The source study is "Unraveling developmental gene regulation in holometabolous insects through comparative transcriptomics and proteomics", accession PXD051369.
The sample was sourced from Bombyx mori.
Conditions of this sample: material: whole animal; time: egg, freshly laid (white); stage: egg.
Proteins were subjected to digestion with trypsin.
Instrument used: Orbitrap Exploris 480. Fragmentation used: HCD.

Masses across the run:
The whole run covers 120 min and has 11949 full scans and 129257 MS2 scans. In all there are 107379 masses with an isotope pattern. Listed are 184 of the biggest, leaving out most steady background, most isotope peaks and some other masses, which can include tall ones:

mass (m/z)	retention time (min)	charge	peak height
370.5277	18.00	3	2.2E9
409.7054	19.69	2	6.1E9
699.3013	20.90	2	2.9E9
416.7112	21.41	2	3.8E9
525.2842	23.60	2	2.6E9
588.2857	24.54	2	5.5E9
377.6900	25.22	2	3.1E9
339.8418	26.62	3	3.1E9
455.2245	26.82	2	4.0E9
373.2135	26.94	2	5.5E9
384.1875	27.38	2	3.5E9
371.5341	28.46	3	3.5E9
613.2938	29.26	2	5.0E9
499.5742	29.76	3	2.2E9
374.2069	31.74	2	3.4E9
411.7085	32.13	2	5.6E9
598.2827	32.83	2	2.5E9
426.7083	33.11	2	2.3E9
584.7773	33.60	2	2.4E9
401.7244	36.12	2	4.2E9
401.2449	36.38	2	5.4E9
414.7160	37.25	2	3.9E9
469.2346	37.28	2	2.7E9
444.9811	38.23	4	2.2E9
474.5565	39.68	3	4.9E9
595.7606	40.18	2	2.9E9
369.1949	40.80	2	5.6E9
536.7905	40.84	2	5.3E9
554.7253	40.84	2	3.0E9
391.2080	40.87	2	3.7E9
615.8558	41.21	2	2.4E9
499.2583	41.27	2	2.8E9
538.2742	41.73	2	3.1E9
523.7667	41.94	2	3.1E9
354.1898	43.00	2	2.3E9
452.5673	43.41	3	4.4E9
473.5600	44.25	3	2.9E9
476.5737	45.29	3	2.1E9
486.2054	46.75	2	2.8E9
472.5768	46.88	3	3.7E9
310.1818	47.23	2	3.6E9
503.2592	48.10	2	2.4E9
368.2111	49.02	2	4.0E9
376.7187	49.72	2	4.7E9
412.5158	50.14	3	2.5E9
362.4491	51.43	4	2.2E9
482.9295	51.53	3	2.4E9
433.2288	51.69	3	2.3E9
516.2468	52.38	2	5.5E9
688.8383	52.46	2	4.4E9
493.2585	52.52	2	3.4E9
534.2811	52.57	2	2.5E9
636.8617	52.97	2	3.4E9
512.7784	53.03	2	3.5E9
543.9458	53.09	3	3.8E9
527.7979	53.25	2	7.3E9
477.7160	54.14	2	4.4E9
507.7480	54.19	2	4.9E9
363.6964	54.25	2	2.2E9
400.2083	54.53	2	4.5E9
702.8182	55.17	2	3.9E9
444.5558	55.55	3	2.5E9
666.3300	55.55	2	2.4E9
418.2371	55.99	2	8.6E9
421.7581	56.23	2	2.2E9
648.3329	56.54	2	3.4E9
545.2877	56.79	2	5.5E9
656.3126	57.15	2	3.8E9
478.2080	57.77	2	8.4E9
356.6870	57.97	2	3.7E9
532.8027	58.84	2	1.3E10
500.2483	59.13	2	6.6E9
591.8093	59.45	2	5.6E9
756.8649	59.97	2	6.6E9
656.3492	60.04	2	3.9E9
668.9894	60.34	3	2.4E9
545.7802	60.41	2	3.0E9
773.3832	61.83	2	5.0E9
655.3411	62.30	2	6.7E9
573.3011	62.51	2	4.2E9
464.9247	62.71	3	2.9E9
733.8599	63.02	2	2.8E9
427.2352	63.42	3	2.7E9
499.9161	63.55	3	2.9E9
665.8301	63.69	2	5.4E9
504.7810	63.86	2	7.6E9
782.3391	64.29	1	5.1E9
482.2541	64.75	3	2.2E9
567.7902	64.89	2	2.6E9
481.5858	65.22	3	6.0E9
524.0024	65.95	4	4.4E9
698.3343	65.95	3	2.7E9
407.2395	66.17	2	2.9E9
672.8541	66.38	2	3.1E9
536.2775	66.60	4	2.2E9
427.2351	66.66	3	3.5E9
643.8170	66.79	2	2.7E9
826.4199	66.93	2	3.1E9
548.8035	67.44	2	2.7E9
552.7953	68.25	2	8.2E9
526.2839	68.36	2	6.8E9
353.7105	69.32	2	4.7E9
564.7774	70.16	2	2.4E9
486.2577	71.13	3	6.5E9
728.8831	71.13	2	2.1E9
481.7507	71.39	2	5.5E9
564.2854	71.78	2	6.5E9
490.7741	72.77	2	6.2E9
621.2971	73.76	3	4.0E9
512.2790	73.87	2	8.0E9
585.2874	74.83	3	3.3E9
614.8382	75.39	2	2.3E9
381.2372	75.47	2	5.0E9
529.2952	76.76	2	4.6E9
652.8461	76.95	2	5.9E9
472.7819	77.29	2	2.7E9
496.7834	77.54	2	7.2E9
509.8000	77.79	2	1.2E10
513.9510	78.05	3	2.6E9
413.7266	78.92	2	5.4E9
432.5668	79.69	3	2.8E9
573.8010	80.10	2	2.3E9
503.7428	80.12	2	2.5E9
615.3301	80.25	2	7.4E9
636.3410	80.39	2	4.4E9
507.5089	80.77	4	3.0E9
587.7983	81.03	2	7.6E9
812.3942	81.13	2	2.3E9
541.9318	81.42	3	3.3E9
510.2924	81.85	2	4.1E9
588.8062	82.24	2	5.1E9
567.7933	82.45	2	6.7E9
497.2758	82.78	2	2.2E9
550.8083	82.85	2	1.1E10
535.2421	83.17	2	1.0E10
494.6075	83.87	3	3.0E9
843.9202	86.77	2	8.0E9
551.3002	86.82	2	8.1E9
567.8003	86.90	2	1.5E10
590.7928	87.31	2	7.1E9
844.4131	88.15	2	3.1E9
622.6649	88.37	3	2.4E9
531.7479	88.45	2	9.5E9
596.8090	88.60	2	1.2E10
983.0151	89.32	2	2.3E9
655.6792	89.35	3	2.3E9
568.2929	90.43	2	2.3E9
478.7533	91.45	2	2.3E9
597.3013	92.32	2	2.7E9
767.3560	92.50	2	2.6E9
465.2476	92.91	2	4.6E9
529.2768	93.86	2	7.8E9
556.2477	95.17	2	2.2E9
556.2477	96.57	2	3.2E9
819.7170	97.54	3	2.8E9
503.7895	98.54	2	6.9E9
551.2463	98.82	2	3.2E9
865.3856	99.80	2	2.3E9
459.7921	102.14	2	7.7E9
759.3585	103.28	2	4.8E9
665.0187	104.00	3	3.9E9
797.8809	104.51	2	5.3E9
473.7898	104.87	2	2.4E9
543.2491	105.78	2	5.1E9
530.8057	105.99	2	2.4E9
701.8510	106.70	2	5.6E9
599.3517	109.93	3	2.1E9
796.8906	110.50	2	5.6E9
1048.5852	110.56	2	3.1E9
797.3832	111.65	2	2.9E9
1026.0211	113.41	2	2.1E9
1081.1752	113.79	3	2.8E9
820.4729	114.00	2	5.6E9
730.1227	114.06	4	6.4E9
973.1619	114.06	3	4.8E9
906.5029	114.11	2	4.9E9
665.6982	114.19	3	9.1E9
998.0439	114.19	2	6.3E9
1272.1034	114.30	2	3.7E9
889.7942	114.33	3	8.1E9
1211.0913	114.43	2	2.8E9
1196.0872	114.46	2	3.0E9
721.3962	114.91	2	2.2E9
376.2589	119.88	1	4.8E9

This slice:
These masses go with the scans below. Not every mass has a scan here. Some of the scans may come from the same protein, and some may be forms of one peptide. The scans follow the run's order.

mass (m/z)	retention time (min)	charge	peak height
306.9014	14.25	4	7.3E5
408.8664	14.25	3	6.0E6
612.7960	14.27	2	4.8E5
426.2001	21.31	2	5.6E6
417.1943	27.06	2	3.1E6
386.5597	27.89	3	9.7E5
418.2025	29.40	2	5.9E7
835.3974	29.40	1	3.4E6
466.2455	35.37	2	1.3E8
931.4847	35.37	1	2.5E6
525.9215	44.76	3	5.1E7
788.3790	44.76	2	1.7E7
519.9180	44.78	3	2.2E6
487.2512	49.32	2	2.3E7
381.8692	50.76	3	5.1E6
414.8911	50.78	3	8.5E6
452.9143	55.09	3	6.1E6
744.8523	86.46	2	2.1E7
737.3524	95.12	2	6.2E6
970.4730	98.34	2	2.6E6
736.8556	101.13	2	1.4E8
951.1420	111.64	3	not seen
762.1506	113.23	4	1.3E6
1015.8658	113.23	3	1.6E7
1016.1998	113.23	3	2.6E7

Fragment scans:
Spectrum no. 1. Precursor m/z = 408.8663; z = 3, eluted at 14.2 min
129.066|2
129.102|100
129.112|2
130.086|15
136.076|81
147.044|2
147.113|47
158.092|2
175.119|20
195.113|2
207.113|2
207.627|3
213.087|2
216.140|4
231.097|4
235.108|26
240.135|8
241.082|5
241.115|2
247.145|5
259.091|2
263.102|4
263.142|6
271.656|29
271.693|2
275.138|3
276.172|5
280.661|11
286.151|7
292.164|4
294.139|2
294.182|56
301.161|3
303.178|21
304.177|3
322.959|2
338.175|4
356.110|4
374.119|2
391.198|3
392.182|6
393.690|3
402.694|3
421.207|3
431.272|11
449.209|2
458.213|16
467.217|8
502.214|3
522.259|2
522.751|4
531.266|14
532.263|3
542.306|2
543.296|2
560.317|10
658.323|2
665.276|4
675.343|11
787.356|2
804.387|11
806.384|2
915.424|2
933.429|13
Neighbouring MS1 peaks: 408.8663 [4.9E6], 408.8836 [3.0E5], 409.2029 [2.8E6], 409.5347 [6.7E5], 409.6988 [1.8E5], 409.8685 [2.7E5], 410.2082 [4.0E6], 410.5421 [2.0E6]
Marked peaks:
- y1 +R, 175.119
- y2 +Q, 303.178
- y3 +K, 431.272
- y3(2+), 216.140
- y4 +E, 560.317
- y4(2+), 280.661
- y5 +D, 675.343
- y5(2+), 338.175
- y6 +E, 804.387
- y6(2+), 402.694
- y7 +E, 933.429
- y7(2+), 467.217
- y8(2+) +K, 531.266
- b2 +YK, 292.164
- b3 +E, 421.207
- b5 +ED, 665.276
- y1-NH3, 158.092
- y2-NH3, 286.151
- y3-NH3(2+), 207.627
- y4-H2O, 542.306
- y4-NH3, 543.296
- y4-H2O(2+), 271.656
- y5-NH3, 658.323
- y6-NH3, 787.356
- y6-H2O(2+), 393.690
- y7-H2O, 915.424
- y7-H2O(2+), 458.213
- y8-H2O(2+), 522.259
- y8-NH3(2+), 522.751
- b2-NH3, 275.138
- internal-EE-CO, 231.097
- internal-EE-H2O, 241.082
- internal-EE, 259.091
- internal-EED-H2O, 356.110
- internal-EED, 374.119
- internal-KEED, 502.214
- imm. R, 129.112
- imm. Y, 136.076
Sequence: YKEEDEKQR
Certainty: secure, 99%
Could also be: none

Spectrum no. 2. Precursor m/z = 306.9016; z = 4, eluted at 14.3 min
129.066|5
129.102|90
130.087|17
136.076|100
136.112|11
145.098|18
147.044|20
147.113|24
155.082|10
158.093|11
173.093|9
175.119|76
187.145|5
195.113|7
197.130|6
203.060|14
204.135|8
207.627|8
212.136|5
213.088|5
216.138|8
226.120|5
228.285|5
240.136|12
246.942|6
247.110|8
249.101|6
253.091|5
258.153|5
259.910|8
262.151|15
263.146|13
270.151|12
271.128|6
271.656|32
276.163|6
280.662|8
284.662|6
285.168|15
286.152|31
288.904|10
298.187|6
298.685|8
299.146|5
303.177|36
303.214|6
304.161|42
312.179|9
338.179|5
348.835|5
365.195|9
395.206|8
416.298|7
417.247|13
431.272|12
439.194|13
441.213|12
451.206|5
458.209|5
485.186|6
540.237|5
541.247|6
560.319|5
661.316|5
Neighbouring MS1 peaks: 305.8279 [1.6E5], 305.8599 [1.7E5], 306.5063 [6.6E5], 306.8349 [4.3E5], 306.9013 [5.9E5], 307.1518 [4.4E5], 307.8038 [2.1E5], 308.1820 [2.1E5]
Same neutral mass as scan 1, in a different charge state and at about the same time. Recurring here: that scan's y1, y2, y3, y3(2+), y4, y4(2+) and y5(2+).
Marked peaks:
- y1 +R, 175.119
- y2 +Q, 303.177
- y3 +K, 431.272
- y3(2+), 216.138
- y4 +E, 560.319
- y4(2+), 280.662
- y5(2+) +D, 338.179
- y1-NH3, 158.093
- y2-H2O, 285.168
- y2-NH3, 286.152
- y3-NH3(2+), 207.627
- y4-H2O(2+), 271.656
- y7-H2O(2+), 458.209
- imm. Y, 136.076
Sequence: YKEEDEKQR
Certainty: secure, 99%
Could also be: none

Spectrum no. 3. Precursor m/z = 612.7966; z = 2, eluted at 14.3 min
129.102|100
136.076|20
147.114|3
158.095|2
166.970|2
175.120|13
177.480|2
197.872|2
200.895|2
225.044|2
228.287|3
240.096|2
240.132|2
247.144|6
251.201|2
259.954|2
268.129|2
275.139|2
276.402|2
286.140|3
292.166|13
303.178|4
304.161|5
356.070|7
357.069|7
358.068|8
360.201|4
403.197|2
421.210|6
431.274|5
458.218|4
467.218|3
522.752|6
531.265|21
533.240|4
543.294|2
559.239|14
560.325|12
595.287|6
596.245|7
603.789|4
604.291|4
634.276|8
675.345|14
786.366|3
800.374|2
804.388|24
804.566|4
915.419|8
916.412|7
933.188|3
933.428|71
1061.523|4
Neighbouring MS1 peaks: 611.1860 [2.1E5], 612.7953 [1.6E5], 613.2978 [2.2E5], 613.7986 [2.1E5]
Same neutral mass as scan 2, at another charge and at about the same time. Shared peaks include scan 2's y1, y2, y3 and y4.
Marked peaks:
- y1 +R, 175.120
- y2 +Q, 303.178
- y3 +K, 431.274
- y4 +E, 560.325
- y5 +D, 675.345
- y6 +E, 804.388
- y7 +E, 933.428
- y7(2+), 467.218
- y8 +K, 1061.523
- y8(2+), 531.265
- b2 +YK, 292.166
- b3 +E, 421.210
- y1-NH3, 158.095
- y4-NH3, 543.294
- y7-H2O, 915.419
- y7-NH3, 916.412
- y7-H2O(2+), 458.218
- y8-NH3(2+), 522.752
- b2-NH3, 275.139
- b3-H2O, 403.197
- parent-H2O(2+), 603.789
- parent-NH3(2+), 604.291
- imm. Y, 136.076
Sequence: YKEEDEKQR
Certainty: secure, 99%
Could also be: none

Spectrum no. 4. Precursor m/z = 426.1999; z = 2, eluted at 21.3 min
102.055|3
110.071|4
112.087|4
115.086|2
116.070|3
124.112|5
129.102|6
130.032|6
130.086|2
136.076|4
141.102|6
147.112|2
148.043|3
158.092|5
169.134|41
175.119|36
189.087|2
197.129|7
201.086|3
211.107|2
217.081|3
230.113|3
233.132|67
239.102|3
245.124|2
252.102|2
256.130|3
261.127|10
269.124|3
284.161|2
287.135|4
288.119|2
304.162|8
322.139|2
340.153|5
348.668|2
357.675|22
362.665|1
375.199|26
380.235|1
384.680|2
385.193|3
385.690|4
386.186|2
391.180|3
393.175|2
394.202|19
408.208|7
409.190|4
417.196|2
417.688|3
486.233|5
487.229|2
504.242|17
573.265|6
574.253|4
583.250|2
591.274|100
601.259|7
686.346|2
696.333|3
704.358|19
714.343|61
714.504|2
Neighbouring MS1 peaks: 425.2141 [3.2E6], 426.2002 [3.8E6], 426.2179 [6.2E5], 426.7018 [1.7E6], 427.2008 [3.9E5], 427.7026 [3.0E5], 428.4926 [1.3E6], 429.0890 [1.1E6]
Marked peaks:
- y1 +R, 175.119
- y2 +E, 304.162
- y3 +A, 375.199
- y4 +E, 504.242
- y5 +S, 591.274
- y6 +L, 704.358
- b2 +M[Oxidation]L, 261.127
- y1-NH3, 158.092
- y2-NH3, 287.135
- y4-H2O, 486.233
- y5-H2O, 573.265
- y5-NH3, 574.253
- y6-H2O, 686.346
- b2-CH4SO, 197.129
- b3-CH4SO, 284.161
- a2, 233.132
- parent-CH4SO(2+), 394.202
- parent-H2O(2+), 417.196
- parent-NH3(2+), 417.688
- internal-SE-CO, 189.087
- internal-EA, 201.086
- internal-SE, 217.081
- internal-SEA, 288.119
- imm. E, 102.055
- imm. R-NH3, 112.087
Sequence: M[Oxidation]LSEAER
Certainty: secure, 99%
Could also be: none

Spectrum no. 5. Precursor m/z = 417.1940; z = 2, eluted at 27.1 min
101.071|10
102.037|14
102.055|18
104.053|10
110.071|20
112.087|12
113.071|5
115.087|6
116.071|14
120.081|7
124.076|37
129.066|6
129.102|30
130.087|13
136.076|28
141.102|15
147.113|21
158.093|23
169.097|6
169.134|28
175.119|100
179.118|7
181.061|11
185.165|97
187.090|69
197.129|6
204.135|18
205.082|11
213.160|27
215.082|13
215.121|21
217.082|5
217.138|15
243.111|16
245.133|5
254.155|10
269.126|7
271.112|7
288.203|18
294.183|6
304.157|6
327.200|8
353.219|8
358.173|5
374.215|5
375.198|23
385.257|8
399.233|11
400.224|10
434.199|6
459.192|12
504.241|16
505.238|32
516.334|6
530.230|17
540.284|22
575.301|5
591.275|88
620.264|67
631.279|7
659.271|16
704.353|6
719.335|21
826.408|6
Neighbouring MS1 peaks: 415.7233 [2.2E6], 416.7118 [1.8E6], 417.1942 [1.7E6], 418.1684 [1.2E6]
Marked peaks: -
Sequence: no reliable match

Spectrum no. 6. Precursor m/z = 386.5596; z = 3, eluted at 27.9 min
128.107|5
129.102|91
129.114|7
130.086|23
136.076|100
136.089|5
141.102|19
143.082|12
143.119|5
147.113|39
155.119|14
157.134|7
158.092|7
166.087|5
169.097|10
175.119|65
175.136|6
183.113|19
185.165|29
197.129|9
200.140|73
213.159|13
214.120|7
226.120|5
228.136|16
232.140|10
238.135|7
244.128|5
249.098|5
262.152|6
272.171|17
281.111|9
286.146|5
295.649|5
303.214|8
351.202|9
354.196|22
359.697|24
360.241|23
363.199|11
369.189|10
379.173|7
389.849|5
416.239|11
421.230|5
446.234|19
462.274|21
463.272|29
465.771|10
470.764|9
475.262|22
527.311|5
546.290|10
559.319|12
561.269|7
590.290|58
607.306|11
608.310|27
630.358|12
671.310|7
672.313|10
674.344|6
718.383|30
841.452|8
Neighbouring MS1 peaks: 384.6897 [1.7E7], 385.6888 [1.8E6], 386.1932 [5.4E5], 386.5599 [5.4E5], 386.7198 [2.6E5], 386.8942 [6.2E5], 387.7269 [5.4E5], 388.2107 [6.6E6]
Marked peaks:
- y1 +R, 175.119
- y2 +G, 232.140
- y3 +K, 360.241
- y4 +D, 475.262
- y4(2+), 238.135
- y5 +N[Deamidated], 590.290
- y5(2+), 295.649
- y6 +K, 718.383
- y6(2+), 359.697
- y7(2+) +I, 416.239
- y8(2+) +V, 465.771
- b2 +NI, 228.136
- y1-NH3, 158.092
- a2, 200.140
- imm. R, 129.114
Sequence: NIVIKN[Deamidated]DKGR
Certainty: secure, 99%
Could also be: none

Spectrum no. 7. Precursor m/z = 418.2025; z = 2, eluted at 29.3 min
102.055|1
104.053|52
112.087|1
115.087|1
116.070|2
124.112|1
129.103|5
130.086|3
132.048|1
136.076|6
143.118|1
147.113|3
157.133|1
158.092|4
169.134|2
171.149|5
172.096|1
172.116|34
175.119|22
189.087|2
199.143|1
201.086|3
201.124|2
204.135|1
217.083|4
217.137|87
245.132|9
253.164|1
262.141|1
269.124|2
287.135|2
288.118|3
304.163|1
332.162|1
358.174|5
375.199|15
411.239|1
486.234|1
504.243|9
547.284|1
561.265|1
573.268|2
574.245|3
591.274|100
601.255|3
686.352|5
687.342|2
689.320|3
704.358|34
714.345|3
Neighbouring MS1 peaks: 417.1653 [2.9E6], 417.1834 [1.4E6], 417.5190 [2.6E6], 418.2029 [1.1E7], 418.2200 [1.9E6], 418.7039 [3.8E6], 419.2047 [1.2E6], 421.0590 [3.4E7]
Relative to scan 4, this peptide measures about 15.99 Da lighter. The peaks in common include that scan's y1, y2, y3, y4, y5 and y6. Shifted by that mass: that scan's b2 to 245.132.
Marked peaks:
- y1 +R, 175.119
- y2 +E, 304.163
- y3 +A, 375.199
- y4 +E, 504.243
- y5 +S, 591.274
- y6 +L, 704.358
- b2 +ML, 245.132
- b3 +S, 332.162
- y1-NH3, 158.092
- y2-NH3, 287.135
- y3-NH3, 358.174
- y4-H2O, 486.234
- y5-H2O, 573.268
- y5-NH3, 574.245
- y6-H2O, 686.352
- a2, 217.137
- internal-SE-CO, 189.087
- internal-EA, 201.086
- internal-LS, 201.124
- internal-SE, 217.083
- internal-SEA, 288.118
- imm. E, 102.055
- imm. M, 104.053
- imm. R-NH3, 112.087
Sequence: MLSEAER
Certainty: secure, 99%
Could also be: none

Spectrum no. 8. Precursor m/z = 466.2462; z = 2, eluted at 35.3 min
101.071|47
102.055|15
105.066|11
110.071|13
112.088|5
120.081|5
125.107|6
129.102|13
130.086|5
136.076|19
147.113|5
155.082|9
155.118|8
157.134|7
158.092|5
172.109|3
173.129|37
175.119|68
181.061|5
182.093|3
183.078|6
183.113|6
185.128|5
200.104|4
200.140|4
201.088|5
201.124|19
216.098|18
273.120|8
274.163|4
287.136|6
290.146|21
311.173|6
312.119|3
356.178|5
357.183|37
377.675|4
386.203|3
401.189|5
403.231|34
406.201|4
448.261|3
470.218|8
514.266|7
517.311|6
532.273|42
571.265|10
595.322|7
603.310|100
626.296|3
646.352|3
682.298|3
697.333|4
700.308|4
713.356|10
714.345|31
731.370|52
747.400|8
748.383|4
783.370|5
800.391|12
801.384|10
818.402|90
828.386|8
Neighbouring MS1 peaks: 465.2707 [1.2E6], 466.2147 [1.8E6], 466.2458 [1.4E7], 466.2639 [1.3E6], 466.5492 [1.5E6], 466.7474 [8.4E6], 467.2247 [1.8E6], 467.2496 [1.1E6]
Marked peaks:
- y1 +R, 175.119
- y2 +D, 290.146
- y3 +I, 403.231
- y4 +E, 532.273
- y5 +A, 603.310
- y6 +Q, 731.370
- y7 +S, 818.402
- b2 +LS, 201.124
- y1-NH3, 158.092
- y2-NH3, 273.120
- y3-NH3, 386.203
- y4-H2O, 514.266
- y6-H2O, 713.356
- y6-NH3, 714.345
- y6-H2O(2+), 357.183
- y7-H2O, 800.391
- y7-NH3(2+), 401.189
- b2-H2O, 183.113
- b3-H2O, 311.173
- a2, 173.129
- internal-QA-CO, 172.109
- internal-AE-H2O, 183.078
- internal-QA, 200.104
- internal-AE, 201.088
- internal-SQ, 216.098
- internal-SQA, 287.136
- imm. Q, 101.071
- imm. E, 102.055
- imm. R-NH3, 112.088
Sequence: LSQAEIDR
Certainty: secure, 99%
Could also be: none

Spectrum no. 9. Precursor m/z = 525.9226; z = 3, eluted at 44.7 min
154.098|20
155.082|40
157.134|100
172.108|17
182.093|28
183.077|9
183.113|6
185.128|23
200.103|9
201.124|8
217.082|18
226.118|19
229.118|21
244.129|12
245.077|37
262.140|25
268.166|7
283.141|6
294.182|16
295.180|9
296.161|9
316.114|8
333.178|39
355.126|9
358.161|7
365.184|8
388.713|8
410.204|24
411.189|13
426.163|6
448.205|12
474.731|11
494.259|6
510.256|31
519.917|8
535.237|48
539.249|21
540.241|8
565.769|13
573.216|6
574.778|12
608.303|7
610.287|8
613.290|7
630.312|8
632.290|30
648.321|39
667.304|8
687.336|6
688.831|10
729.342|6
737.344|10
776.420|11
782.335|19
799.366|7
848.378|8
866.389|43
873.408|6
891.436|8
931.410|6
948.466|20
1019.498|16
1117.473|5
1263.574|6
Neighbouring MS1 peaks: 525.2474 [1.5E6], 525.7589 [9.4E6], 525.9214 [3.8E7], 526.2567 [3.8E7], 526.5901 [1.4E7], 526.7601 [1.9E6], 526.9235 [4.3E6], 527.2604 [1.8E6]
Marked peaks:
- y2 +DK, 262.140
- y3 +A, 333.178
- y4 +D, 448.205
- y5 +S, 535.237
- y6 +L, 648.321
- y7 +K, 776.420
- y7(2+), 388.713
- y8 +D, 891.436
- y9 +G, 948.466
- y9(2+), 474.731
- y10 +A, 1019.498
- y10(2+), 510.256
- y11(2+) +E, 574.778
- y12 +D, 1263.574
- y12(2+), 632.290
- y13(2+) +L, 688.831
- b2 +QA, 200.103
- y2-H2O, 244.129
- y6-H2O, 630.312
- y11-H2O(2+), 565.769
- b2-H2O, 182.093
- b2-NH3, 183.077
- b3-H2O, 295.180
- b3-NH3, 296.161
- b4-H2O, 410.204
- b4-NH3, 411.189
- b5-H2O, 539.249
- b6-H2O, 610.287
- b7-H2O, 667.304
- b8-H2O, 782.335
- b12-H2O(2+), 613.290
- a2, 172.108
- parent-H2O(3+), 519.917
- internal-LS-H2O, 183.113
- internal-LS, 201.124
- internal-DE-CO, 217.082
- internal-LD, 229.118
- internal-DE, 245.077
- internal-DEA, 316.114
- internal-LDE, 358.161
Sequence: QALDEAGDKLSDADK
Certainty: secure, 99%
Could also be: none
Probably co-isolated: AIEENAEFK [z=2] - b2 185.128, y2 294.182, y4 494.259, y5 608.303, y6 737.344, y7 866.389

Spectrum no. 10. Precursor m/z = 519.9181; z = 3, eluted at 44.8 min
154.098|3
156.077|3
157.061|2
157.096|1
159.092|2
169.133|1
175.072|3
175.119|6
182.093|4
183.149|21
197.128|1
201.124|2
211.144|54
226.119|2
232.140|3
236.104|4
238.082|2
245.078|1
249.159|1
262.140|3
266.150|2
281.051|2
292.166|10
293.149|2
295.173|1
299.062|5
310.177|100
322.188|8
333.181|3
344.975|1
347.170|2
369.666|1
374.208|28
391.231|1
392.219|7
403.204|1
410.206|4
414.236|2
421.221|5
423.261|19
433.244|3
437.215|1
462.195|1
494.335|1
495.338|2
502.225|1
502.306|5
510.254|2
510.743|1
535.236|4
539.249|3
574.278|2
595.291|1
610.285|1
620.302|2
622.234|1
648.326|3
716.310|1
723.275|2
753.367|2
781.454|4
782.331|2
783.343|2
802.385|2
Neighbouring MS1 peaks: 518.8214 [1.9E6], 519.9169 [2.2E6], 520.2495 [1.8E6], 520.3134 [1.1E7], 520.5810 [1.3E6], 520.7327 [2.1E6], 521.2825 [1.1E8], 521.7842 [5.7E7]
Marked peaks:
- y2 +DK, 262.140
- y3 +A, 333.181
- y5 +SD, 535.236
- y6 +L, 648.326
- y10(2+), 510.254
- b4, 410.206
- b5 +E, 539.249
- b6 +A, 610.285
- b8 +GD, 782.331
- y8-H2O(2+), 437.215
- b2-H2O, 182.093
- b3-H2O, 295.173
Sequence: QALD[Dehydrated]EAGDKLSDADK
Certainty: outside chance, 20%
Could also be: QALDE[Dehydrated]AGDKLSDADK - outside chance, 10%; QALDEAGD[Dehydrated]KLSDADK - outside chance, 5%

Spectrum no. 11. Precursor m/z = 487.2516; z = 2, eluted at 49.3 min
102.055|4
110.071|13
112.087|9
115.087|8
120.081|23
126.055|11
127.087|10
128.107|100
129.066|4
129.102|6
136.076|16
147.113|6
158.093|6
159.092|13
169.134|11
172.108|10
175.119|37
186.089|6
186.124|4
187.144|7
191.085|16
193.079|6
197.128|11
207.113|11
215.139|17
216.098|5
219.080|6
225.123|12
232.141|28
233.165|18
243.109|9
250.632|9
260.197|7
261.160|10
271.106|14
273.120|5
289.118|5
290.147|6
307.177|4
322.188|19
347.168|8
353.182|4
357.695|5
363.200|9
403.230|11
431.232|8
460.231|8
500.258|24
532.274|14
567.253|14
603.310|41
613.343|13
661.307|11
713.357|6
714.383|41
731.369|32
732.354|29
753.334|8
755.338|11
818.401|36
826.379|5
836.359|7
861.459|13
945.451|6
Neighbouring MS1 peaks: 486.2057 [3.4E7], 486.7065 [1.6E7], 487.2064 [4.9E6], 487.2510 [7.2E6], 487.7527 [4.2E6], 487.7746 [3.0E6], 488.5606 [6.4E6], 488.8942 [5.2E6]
Relative to scan 8, this peptide measures about 42.01 Da heavier. The peaks in common include scan 8's y1, y2, y3, y4, y5, y6 and y7.
Marked peaks:
- y1 +R, 175.119
- y2 +D, 290.147
- y3 +I, 403.230
- y4 +E, 532.274
- y5 +A, 603.310
- y6 +Q, 731.369
- y7 +S, 818.401
- y1-NH3, 158.093
- y2-NH3, 273.120
- y6-H2O, 713.357
- b2-H2O, 225.123
- b3-H2O, 353.182
- a1, 128.107
- a2, 215.139
- imm. E, 102.055
- imm. R-NH3, 112.087
Sequence: [Acetyl]-LSQAEIDR
Certainty: probable, 90%
Could also be: none

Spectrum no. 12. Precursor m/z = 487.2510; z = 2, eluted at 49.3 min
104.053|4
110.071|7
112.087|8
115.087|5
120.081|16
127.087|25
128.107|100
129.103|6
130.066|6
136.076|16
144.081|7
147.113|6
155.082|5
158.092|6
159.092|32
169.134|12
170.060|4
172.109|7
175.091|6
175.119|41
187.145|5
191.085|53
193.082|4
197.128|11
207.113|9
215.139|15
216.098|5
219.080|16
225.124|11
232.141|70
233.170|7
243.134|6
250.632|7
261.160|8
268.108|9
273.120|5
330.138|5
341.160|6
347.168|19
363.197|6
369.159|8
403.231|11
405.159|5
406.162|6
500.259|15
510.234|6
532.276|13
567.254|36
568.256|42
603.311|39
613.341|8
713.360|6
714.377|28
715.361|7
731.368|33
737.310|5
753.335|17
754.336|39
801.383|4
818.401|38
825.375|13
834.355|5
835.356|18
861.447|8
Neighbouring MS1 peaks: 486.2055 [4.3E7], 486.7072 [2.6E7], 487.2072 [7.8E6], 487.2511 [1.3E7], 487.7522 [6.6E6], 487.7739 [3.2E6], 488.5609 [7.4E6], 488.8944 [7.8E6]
The same precursor as scan 11 and at about the same time. Shared peaks include scan 11's y1, y3, y4, y5, y6 and y7.
Marked peaks:
- y1 +R, 175.119
- y3 +ID, 403.231
- y4 +E, 532.276
- y5 +A, 603.311
- y6 +Q, 731.368
- y7 +S, 818.401
- b2 +[Acetyl]-LS, 243.134
- y1-NH3, 158.092
- y2-NH3, 273.120
- y6-H2O, 713.360
- b2-H2O, 225.124
- a1, 128.107
- a2, 215.139
- imm. R-NH3, 112.087
Sequence: [Acetyl]-LSQAEIDR
Certainty: probable, 85%
Could also be: none

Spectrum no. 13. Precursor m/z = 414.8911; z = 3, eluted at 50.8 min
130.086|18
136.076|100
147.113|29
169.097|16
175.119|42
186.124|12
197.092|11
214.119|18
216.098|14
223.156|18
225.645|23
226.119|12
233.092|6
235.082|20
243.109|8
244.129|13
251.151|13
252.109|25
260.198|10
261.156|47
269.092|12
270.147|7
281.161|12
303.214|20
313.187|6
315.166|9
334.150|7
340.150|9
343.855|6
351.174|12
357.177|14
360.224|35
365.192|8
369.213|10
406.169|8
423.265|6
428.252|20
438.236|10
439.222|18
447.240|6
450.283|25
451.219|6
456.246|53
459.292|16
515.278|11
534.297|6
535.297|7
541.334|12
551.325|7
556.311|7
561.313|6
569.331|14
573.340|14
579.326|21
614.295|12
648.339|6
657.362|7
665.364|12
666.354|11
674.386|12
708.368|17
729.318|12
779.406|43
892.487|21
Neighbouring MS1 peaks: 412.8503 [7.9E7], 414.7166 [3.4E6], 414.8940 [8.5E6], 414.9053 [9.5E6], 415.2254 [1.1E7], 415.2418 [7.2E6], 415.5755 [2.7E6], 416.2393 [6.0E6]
Marked peaks:
- y1 +R, 175.119
- y2 +K, 303.214
- y3 +F, 450.283
- y3(2+), 225.645
- y4 +E, 579.326
- y5 +E, 708.368
- y6 +A, 779.406
- y7 +L, 892.487
- y8(2+) +H, 515.278
- y8(3+), 343.855
- b2 +VN, 214.119
- b3 +H, 351.174
- b5 +LA, 535.297
- y4-H2O, 561.313
- y4-H2O(2+), 281.161
- y7-NH3(2+), 438.236
- b2-NH3, 197.092
- b3-NH3, 334.150
- b4-NH3, 447.240
- a2, 186.124
- internal-NHL, 365.192
Sequence: VNHLAEEFKR
Certainty: secure, 99%
Could also be: none

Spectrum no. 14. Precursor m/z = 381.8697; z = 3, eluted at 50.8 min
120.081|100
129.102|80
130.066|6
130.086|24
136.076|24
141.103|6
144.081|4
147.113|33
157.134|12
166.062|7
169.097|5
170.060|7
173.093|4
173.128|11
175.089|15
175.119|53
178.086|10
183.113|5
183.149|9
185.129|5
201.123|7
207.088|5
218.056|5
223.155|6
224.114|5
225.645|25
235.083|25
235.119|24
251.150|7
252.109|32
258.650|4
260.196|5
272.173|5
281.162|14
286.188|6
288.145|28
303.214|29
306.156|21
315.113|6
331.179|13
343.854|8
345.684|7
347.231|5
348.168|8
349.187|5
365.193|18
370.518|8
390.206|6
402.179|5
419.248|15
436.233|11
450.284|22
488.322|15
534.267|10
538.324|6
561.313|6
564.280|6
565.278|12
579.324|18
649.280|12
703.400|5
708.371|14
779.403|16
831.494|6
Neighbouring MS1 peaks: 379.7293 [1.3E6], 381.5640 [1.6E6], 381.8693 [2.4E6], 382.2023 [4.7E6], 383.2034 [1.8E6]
Relative to scan 13, the neutral mass is about 99.06 Da lighter. Recurring here: scan 13's y1, y2, y3, y3(2+), y4, y5, y6 and y8(3+). Shifted by that mass: scan 13's b3 to 252.109 (b2 here), b5 to 436.233 (b4 here).
Marked peaks:
- y1 +R, 175.119
- y2 +K, 303.214
- y3 +F, 450.284
- y3(2+), 225.645
- y4 +E, 579.324
- y5 +E, 708.371
- y6 +A, 779.403
- y6(2+), 390.206
- y8(3+) +HL, 343.854
- b2 +NH, 252.109
- b3 +L, 365.193
- b4 +A, 436.233
- b5 +E, 565.278
- y2-NH3, 286.188
- y4-H2O, 561.313
- y4-H2O(2+), 281.162
- y5-H2O(2+), 345.684
- b2-NH3, 235.083
- b3-NH3, 348.168
- a2, 224.114
- internal-LA-CO, 157.134
- internal-LA, 185.129
- internal-HL-CO, 223.155
- internal-HL, 251.150
- imm. F, 120.081
Sequence: NHLAEEFKR
Certainty: secure, 99%
Could also be: none

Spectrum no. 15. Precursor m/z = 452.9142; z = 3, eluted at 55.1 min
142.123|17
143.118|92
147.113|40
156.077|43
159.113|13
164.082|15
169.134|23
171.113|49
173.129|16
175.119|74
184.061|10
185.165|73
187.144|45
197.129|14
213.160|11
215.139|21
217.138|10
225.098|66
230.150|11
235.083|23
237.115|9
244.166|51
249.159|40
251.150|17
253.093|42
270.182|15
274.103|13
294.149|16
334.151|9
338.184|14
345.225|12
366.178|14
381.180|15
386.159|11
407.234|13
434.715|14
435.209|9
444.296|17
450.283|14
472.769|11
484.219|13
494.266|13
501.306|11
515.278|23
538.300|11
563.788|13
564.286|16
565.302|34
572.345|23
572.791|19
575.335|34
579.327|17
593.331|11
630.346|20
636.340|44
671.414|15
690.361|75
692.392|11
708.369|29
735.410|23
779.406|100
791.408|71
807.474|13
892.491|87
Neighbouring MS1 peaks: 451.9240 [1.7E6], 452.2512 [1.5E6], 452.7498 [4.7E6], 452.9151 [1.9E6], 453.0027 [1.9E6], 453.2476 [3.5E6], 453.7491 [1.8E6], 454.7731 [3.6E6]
Relative to scan 13, the neutral mass is about 114.07 Da heavier. The peaks in common include that scan's y1, y3, y4, y5, y6, y7 and y8(2+).
Marked peaks:
- y1 +R, 175.119
- y3 +FK, 450.283
- y4 +E, 579.327
- y5 +E, 708.369
- y6 +A, 779.406
- y7 +L, 892.491
- y8(2+) +H, 515.278
- y9(2+) +N[Deamidated], 572.791
- b2 +LV, 213.160
- y5-H2O, 690.361
- y9-H2O(2+), 563.788
- a2, 185.165
- internal-N[Deamidated]HL, 366.178
- y9-H2O(2+)+i, 564.286
Sequence: LVN[Deamidated]HLAEEFKR
Certainty: secure, 99%
Could also be: none

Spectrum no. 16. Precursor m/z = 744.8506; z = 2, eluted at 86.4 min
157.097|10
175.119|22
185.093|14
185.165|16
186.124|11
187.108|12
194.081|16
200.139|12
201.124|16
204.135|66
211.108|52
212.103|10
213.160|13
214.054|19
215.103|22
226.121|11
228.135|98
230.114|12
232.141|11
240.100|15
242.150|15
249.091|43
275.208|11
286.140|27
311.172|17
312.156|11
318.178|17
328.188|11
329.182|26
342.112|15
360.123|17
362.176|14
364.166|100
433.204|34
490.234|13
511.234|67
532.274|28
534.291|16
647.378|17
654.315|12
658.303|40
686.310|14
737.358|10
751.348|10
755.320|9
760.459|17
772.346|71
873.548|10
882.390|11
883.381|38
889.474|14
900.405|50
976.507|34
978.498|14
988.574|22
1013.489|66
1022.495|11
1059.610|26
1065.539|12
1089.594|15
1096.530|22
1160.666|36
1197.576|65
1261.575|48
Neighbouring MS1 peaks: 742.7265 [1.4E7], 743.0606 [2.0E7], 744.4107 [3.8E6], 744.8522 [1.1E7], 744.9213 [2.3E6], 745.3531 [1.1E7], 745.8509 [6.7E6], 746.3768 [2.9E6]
Marked peaks:
- y2 +GK, 204.135
- y3 +C[Carbamidomethyl], 364.166
- y4 +F, 511.234
- y5 +F, 658.303
- y6 +N, 772.346
- y7 +Q, 900.405
- y8 +L, 1013.489
- y10 +TM[Oxidation], 1261.575
- b2 +VQ, 228.135
- b3 +T, 329.182
- y2-H2O, 186.124
- y2-NH3, 187.108
- y6-NH3, 755.320
- y7-NH3, 883.381
- y9-CH4SO, 1096.530
- y10-CH4SO, 1197.576
- y11-H2O(2+), 686.310
- b2-NH3, 211.108
- b3-H2O, 311.172
- b3-NH3, 312.156
- a2, 200.139
- internal-QT-H2O, 212.103
- internal-QT, 230.114
- internal-LQ, 242.150
- internal-TM[Oxidation], 249.091
- internal-TM[Oxidation]L, 362.176
- internal-QTM[Oxidation]L, 490.234
Sequence: VQTM[Oxidation]LQNFFC[Carbamidomethyl]GK
Certainty: secure, 99%
Could also be: none

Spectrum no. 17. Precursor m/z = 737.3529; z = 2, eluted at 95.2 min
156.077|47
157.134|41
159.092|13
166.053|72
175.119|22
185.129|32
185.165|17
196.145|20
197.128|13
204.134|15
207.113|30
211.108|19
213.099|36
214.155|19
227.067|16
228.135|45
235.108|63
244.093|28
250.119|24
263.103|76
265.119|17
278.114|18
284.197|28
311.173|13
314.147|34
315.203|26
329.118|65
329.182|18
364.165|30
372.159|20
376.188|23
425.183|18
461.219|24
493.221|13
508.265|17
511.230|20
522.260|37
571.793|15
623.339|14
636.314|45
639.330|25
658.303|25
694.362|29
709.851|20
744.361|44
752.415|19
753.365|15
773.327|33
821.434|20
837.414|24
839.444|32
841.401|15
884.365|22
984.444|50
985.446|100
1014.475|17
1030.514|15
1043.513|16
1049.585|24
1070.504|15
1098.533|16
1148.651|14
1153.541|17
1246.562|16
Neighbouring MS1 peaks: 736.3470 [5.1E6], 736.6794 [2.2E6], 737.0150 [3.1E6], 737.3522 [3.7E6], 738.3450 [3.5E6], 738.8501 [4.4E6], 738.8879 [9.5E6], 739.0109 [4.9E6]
Compared with scan 16, the neutral mass is about 15.00 Da lighter. Shared peaks include scan 16's b2, b3, y2, y3, y4 and y5. Moved by the same mass: scan 16's y10 to 1246.562.
Marked peaks:
- y2 +GK, 204.134
- y3 +C[Carbamidomethyl], 364.165
- y4 +F, 511.230
- y5 +F, 658.303
- y6 +N[Deamidated], 773.327
- y8 +LQ, 1014.475
- y10 +TM, 1246.562
- b2 +VQ, 228.135
- b3 +T, 329.182
- y4-H2O, 493.221
- y7-NH3, 884.365
- b2-NH3, 211.108
- b3-H2O, 311.173
Sequence: VQTMLQN[Deamidated]FFC[Carbamidomethyl]GK
Certainty: probable, 90%
Could also be: none

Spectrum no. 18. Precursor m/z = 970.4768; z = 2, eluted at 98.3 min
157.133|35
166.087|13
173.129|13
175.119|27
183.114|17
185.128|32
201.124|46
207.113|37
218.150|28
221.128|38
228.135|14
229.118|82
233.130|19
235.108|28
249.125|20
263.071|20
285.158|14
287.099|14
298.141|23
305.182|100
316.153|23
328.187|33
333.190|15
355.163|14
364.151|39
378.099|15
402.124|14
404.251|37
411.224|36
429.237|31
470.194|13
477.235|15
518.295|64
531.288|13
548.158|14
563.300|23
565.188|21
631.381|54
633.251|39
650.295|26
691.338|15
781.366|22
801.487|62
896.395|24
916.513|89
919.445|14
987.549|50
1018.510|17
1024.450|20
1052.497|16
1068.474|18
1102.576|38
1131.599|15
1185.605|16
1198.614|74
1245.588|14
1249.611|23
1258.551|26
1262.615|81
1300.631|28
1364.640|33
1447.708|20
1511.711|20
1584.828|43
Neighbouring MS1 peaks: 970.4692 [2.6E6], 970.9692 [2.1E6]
Marked peaks:
- y2 +AK, 218.150
- y3 +S, 305.182
- y4 +V, 404.251
- y5 +N, 518.295
- y6 +L, 631.381
- y8 +GI, 801.487
- y9 +N[Deamidated], 916.513
- y10 +A, 987.549
- y11 +D, 1102.576
- y12 +M[Oxidation], 1249.611
- y13 +D, 1364.640
- y14 +F, 1511.711
- b2 +ID, 229.118
- b3 +V, 328.187
- b4 +T, 429.237
- b6 +FD, 691.338
- y14-CH4SO, 1447.708
- b4-H2O, 411.224
- a2, 201.124
- internal-TF-CO, 221.128
- internal-LN, 228.135
- internal-TF, 249.125
- internal-DM[Oxidation], 263.071
- internal-DVT-H2O, 298.141
- internal-DVT, 316.153
- internal-TFD, 364.151
- internal-DM[Oxidation]D, 378.099
Sequence: IDVTFDM[Oxidation]DAN[Deamidated]GILNVSAK
Certainty: probable, 90%
Could also be: none

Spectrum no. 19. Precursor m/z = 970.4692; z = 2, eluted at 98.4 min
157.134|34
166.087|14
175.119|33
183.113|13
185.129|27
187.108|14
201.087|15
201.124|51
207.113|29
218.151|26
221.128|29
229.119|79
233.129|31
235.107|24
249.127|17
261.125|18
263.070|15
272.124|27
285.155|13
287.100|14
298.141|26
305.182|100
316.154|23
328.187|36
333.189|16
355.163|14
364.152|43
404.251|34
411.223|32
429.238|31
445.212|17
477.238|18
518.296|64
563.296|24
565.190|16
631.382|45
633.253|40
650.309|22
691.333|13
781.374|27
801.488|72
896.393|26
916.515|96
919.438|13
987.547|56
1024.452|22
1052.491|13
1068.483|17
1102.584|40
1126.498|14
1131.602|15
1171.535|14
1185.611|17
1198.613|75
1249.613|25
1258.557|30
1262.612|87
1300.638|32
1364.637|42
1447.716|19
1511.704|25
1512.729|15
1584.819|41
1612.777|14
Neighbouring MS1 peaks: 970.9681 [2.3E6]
Same precursor as scan 18 and at about the same time. Shared peaks include scan 18's y6, y8, y9, y10, y11, y12, y13 and y14.
Marked peaks:
- y2 +AK, 218.151
- y3 +S, 305.182
- y4 +V, 404.251
- y5 +N, 518.296
- y6 +L, 631.382
- y8 +GI, 801.488
- y9 +N[Deamidated], 916.515
- y10 +A, 987.547
- y11 +D, 1102.584
- y12 +M[Oxidation], 1249.613
- y13 +D, 1364.637
- y14 +F, 1511.704
- y15 +T, 1612.777
- b2 +ID, 229.119
- b3 +V, 328.187
- b4 +T, 429.238
- b6 +FD, 691.333
- y12-CH4SO, 1185.611
- y13-CH4SO, 1300.638
- y14-CH4SO, 1447.716
- b4-H2O, 411.223
- a2, 201.124
- internal-VS, 187.108
- internal-TF-CO, 221.128
- internal-TF, 249.127
- internal-DM[Oxidation], 263.070
- internal-DVT-H2O, 298.141
- internal-DVT, 316.154
- internal-TFD, 364.152
Sequence: IDVTFDM[Oxidation]DAN[Deamidated]GILNVSAK
Certainty: secure, 99%
Could also be: none

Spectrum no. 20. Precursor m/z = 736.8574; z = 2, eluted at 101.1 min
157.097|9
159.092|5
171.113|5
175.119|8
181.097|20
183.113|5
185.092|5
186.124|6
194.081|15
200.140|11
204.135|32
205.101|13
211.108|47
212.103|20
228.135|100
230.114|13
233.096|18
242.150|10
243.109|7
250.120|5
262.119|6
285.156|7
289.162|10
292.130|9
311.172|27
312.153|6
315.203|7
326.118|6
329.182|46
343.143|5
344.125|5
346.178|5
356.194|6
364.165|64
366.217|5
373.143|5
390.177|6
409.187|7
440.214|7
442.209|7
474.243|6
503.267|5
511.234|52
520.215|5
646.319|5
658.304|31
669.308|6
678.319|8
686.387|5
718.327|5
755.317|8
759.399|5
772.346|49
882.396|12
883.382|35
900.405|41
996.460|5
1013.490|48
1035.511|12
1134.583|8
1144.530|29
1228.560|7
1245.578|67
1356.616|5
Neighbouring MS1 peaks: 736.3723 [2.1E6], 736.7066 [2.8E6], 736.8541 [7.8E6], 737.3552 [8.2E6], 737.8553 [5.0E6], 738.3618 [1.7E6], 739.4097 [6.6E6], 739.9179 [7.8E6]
Relative to scan 17, the neutral mass is about 0.99 Da lighter. Recurring here: that scan's b2, b3, y2, y3, y4 and y5. Shifted by that mass: that scan's y6 to 772.346, y8 to 1013.490, y10 to 1245.578.
Marked peaks:
- y2 +GK, 204.135
- y3 +C[Carbamidomethyl], 364.165
- y4 +F, 511.234
- y5 +F, 658.304
- y6 +N, 772.346
- y7 +Q, 900.405
- y8 +L, 1013.490
- y9 +M, 1144.530
- y10 +T, 1245.578
- b2 +VQ, 228.135
- b3 +T, 329.182
- y2-H2O, 186.124
- y6-NH3, 755.317
- y7-NH3, 883.382
- y8-NH3, 996.460
- y10-NH3, 1228.560
- y11-NH3, 1356.616
- y11-H2O(2+), 678.319
- b2-NH3, 211.108
- b3-H2O, 311.172
- b3-NH3, 312.153
- b4-H2O, 442.209
- a2, 200.140
- internal-TM-CO, 205.101
- internal-QT-H2O, 212.103
- internal-QT, 230.114
- internal-TM, 233.096
- internal-LQ, 242.150
- internal-QN, 243.109
- internal-NF, 262.119
- internal-TML, 346.178
- internal-LQN, 356.194
- internal-QNF, 390.177
- internal-NFF, 409.187
Sequence: VQTMLQNFFC[Carbamidomethyl]GK
Certainty: secure, 99%
Could also be: none

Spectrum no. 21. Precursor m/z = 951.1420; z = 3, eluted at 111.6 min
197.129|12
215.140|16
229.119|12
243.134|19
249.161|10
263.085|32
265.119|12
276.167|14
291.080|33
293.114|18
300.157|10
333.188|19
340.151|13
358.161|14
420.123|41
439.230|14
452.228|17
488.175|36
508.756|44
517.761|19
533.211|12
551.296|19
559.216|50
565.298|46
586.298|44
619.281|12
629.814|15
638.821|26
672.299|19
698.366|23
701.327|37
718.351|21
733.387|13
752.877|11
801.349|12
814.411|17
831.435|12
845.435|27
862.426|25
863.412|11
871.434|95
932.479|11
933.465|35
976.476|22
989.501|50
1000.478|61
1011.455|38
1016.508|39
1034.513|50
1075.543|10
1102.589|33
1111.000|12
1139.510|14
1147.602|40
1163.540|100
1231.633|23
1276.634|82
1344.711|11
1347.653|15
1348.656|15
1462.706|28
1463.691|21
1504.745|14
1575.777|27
Marked peaks:
- y2 +TR, 276.167
- y3 +Y, 439.230
- y4 +F, 586.298
- y5 +D, 701.327
- y6 +I, 814.411
- y7 +G, 871.434
- y8 +E, 1000.478
- y9 +Y, 1163.540
- y11 +AL, 1347.653
- y12 +D, 1462.706
- b7, 733.387
- b8 +E, 862.426
- b9 +A, 933.465
- b10 +T, 1034.513
- b10(2+), 517.761
- b11 +I, 1147.602
- b12 +E, 1276.634
- b12(2+), 638.821
- b14 +ID, 1504.745
- b14(2+), 752.877
- b15 +A, 1575.777
- b10-H2O, 1016.508
- b10-H2O(2+), 508.756
- b11-H2O(2+), 565.298
- b12-H2O(2+), 629.814
- internal-TL-H2O, 197.129
- internal-TL, 215.140
- internal-ID, 229.119
- internal-IE, 243.134
- internal-YT, 265.119
- internal-YE, 293.114
- internal-IDA, 300.157
- internal-EID-H2O, 340.151
- internal-EID, 358.161
- y11+i, 1348.656
Sequence: RTLSSSTEATIEIDALYEGIDFYTR
Certainty: secure, 99%
Could also be: none

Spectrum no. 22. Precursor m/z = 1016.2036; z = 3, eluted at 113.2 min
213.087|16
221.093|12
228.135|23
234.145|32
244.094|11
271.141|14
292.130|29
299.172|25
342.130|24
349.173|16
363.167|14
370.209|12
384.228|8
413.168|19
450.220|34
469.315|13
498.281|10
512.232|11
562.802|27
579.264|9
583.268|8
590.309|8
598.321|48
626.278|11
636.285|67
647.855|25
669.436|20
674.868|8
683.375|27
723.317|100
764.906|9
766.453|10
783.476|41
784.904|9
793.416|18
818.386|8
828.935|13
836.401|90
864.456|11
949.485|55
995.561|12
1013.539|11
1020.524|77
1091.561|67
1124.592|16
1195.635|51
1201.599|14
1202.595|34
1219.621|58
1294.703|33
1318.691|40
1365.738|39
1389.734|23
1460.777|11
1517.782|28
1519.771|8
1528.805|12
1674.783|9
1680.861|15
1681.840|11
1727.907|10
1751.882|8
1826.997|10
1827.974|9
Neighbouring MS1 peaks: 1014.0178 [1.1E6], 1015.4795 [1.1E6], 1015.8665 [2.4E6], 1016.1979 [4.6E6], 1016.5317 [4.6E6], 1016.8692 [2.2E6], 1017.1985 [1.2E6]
Marked peaks:
- y2 +SK, 234.145
- y3 +D, 349.173
- y4 +T, 450.220
- y5 +E, 579.264
- y6 +G, 636.285
- y7 +S, 723.317
- y8 +L, 836.401
- y9 +I, 949.485
- y10 +A, 1020.524
- y11 +A, 1091.561
- y12 +Q, 1219.621
- y13 +V, 1318.691
- y14 +A, 1389.734
- y16 +GA, 1517.782
- y17 +Y, 1680.861
- y18 +A, 1751.882
- b4, 469.315
- b6 +SI, 669.436
- b7 +N, 783.476
- b9 +PD, 995.561
- b9(2+), 498.281
- b10 +E, 1124.592
- b10(2+), 562.802
- b11 +A, 1195.635
- b11(2+), 598.321
- b12 +V, 1294.703
- b12(2+), 647.855
- b13 +A, 1365.738
- b13(2+), 683.375
- b14 +Y, 1528.805
- b14(2+), 764.906
- b15(2+) +G, 793.416
- b16(2+) +A, 828.935
- b17 +A, 1727.907
- b17(2+), 864.456
- b20(2+) +VQA, 1013.539
- y8-H2O, 818.386
- y12-H2O, 1201.599
- y12-NH3, 1202.595
- b7-NH3, 766.453
- b15-NH3(2+), 784.904
- internal-PD, 213.087
- internal-YG, 221.093
- internal-LN, 228.135
- internal-QAA, 271.141
- internal-AYG, 292.130
- internal-AVQ, 299.172
- internal-PDE, 342.130
- internal-AYGA, 363.167
- internal-AAVQ, 370.209
- internal-QAAI, 384.228
- internal-PDEA, 413.168
Sequence: KLNLSINPDEAVAYGAAVQAAILSGETDSK isolated at M+1
Certainty: probable, 90%
Could also be: none

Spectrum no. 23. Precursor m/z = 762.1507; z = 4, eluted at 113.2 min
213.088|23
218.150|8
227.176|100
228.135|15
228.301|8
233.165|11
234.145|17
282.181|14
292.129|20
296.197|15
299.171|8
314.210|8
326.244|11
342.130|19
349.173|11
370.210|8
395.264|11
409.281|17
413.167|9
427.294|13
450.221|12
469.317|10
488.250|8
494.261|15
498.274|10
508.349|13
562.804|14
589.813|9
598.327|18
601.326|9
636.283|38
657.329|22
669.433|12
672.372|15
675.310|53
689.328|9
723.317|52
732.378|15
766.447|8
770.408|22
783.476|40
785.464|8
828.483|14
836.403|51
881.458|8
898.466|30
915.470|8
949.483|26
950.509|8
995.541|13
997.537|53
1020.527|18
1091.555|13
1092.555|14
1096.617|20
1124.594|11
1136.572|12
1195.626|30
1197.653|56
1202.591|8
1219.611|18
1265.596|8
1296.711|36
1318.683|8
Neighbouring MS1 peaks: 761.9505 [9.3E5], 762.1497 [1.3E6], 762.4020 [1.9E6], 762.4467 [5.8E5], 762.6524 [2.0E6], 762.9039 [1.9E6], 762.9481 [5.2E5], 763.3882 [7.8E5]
Marked peaks:
- y2 +SK, 234.145
- y3 +D, 349.173
- y4 +T, 450.221
- y6 +GE, 636.283
- y7 +S, 723.317
- y8 +L, 836.403
- y9 +I, 949.483
- y10 +A, 1020.527
- y11 +A, 1091.555
- y12 +Q, 1219.611
- y13 +V, 1318.683
- b4, 469.317
- b6 +SI, 669.433
- b7 +N, 783.476
- b9 +PD, 995.541
- b9(2+), 498.274
- b10 +E, 1124.594
- b10(2+), 562.804
- b11 +A, 1195.626
- b11(2+), 598.327
- y12-NH3, 1202.591
- b7-NH3, 766.447
- b11-NH3(2+), 589.813
- internal-AYG, 292.129
- internal-LSI-H2O, 296.197
- internal-AVQ, 299.171
- internal-LSI, 314.210
- internal-PDE, 342.130
- internal-AAVQ, 370.210
- internal-PDEA, 413.167
- y11+i, 1092.555
Sequence: KLNLSINPDEAVAYGAAVQAAILSGETDSK
Certainty: secure, 99%
Could also be: none

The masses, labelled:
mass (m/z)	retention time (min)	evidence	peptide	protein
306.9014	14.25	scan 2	YKEEDEKQR	Heat shock protein 70B (F8UN42)
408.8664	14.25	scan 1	YKEEDEKQR	Heat shock protein 70B (F8UN42)
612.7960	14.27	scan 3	YKEEDEKQR	Heat shock protein 70B (F8UN42)
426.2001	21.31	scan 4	M[Oxidation]LSEAER	Heat shock protein 70B (F8UN42)
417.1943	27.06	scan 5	unlabelled	-
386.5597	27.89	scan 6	NIVIKN[Deamidated]DKGR	Heat shock protein 70B (F8UN42)
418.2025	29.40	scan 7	MLSEAER	Heat shock protein 70B (F8UN42)
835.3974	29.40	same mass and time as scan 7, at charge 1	MLSEAER	Heat shock protein 70B (F8UN42)
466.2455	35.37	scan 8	LSQAEIDR	Heat shock protein 70B (F8UN42)
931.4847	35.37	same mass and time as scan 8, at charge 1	LSQAEIDR	Heat shock protein 70B (F8UN42)
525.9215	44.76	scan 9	QALDEAGDKLSDADK	Heat shock protein 70B (F8UN42)
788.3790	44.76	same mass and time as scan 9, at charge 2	QALDEAGDKLSDADK	Heat shock protein 70B (F8UN42)
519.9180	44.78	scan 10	QALD[Dehydrated]EAGDKLSDADK (only a guess)	Heat shock protein 70B (F8UN42), if the peptide is right
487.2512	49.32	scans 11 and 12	[Acetyl]-LSQAEIDR	Heat shock protein 70B (F8UN42)
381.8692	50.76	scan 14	NHLAEEFKR	Heat shock protein 70B (F8UN42)
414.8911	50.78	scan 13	VNHLAEEFKR	Heat shock protein 70B (F8UN42)
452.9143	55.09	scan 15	LVN[Deamidated]HLAEEFKR	Heat shock protein 70B (F8UN42)
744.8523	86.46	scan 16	VQTM[Oxidation]LQNFFC[Carbamidomethyl]GK	Heat shock protein 70B (F8UN42)
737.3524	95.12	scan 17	VQTMLQN[Deamidated]FFC[Carbamidomethyl]GK	Heat shock protein 70B (F8UN42)
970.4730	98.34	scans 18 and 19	IDVTFDM[Oxidation]DAN[Deamidated]GILNVSAK	Heat shock protein 70B (F8UN42)
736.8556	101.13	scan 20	VQTMLQNFFC[Carbamidomethyl]GK	Heat shock protein 70B (F8UN42)
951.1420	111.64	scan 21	RTLSSSTEATIEIDALYEGIDFYTR	Heat shock protein 70B (F8UN42)
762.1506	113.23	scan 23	KLNLSINPDEAVAYGAAVQAAILSGETDSK	Heat shock protein 70B (F8UN42)
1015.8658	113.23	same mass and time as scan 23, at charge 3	KLNLSINPDEAVAYGAAVQAAILSGETDSK	Heat shock protein 70B (F8UN42)
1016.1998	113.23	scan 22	KLNLSINPDEAVAYGAAVQAAILSGETDSK isolated at M+1	Heat shock protein 70B (F8UN42)

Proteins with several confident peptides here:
- Scans 1, 2, 3, 4, 6, 7, 8, 9, 11, 12, 13, 14, 15, 16, 17, 18, 19, 20, 21, 22 and 23: 12 peptides of Heat shock protein 70B (F8UN42). These scans cover residues 235-245, 270-294, 344-385, 472-489, 498-531 and 549-563 of its 640 residues. Scan 10 may belong here too.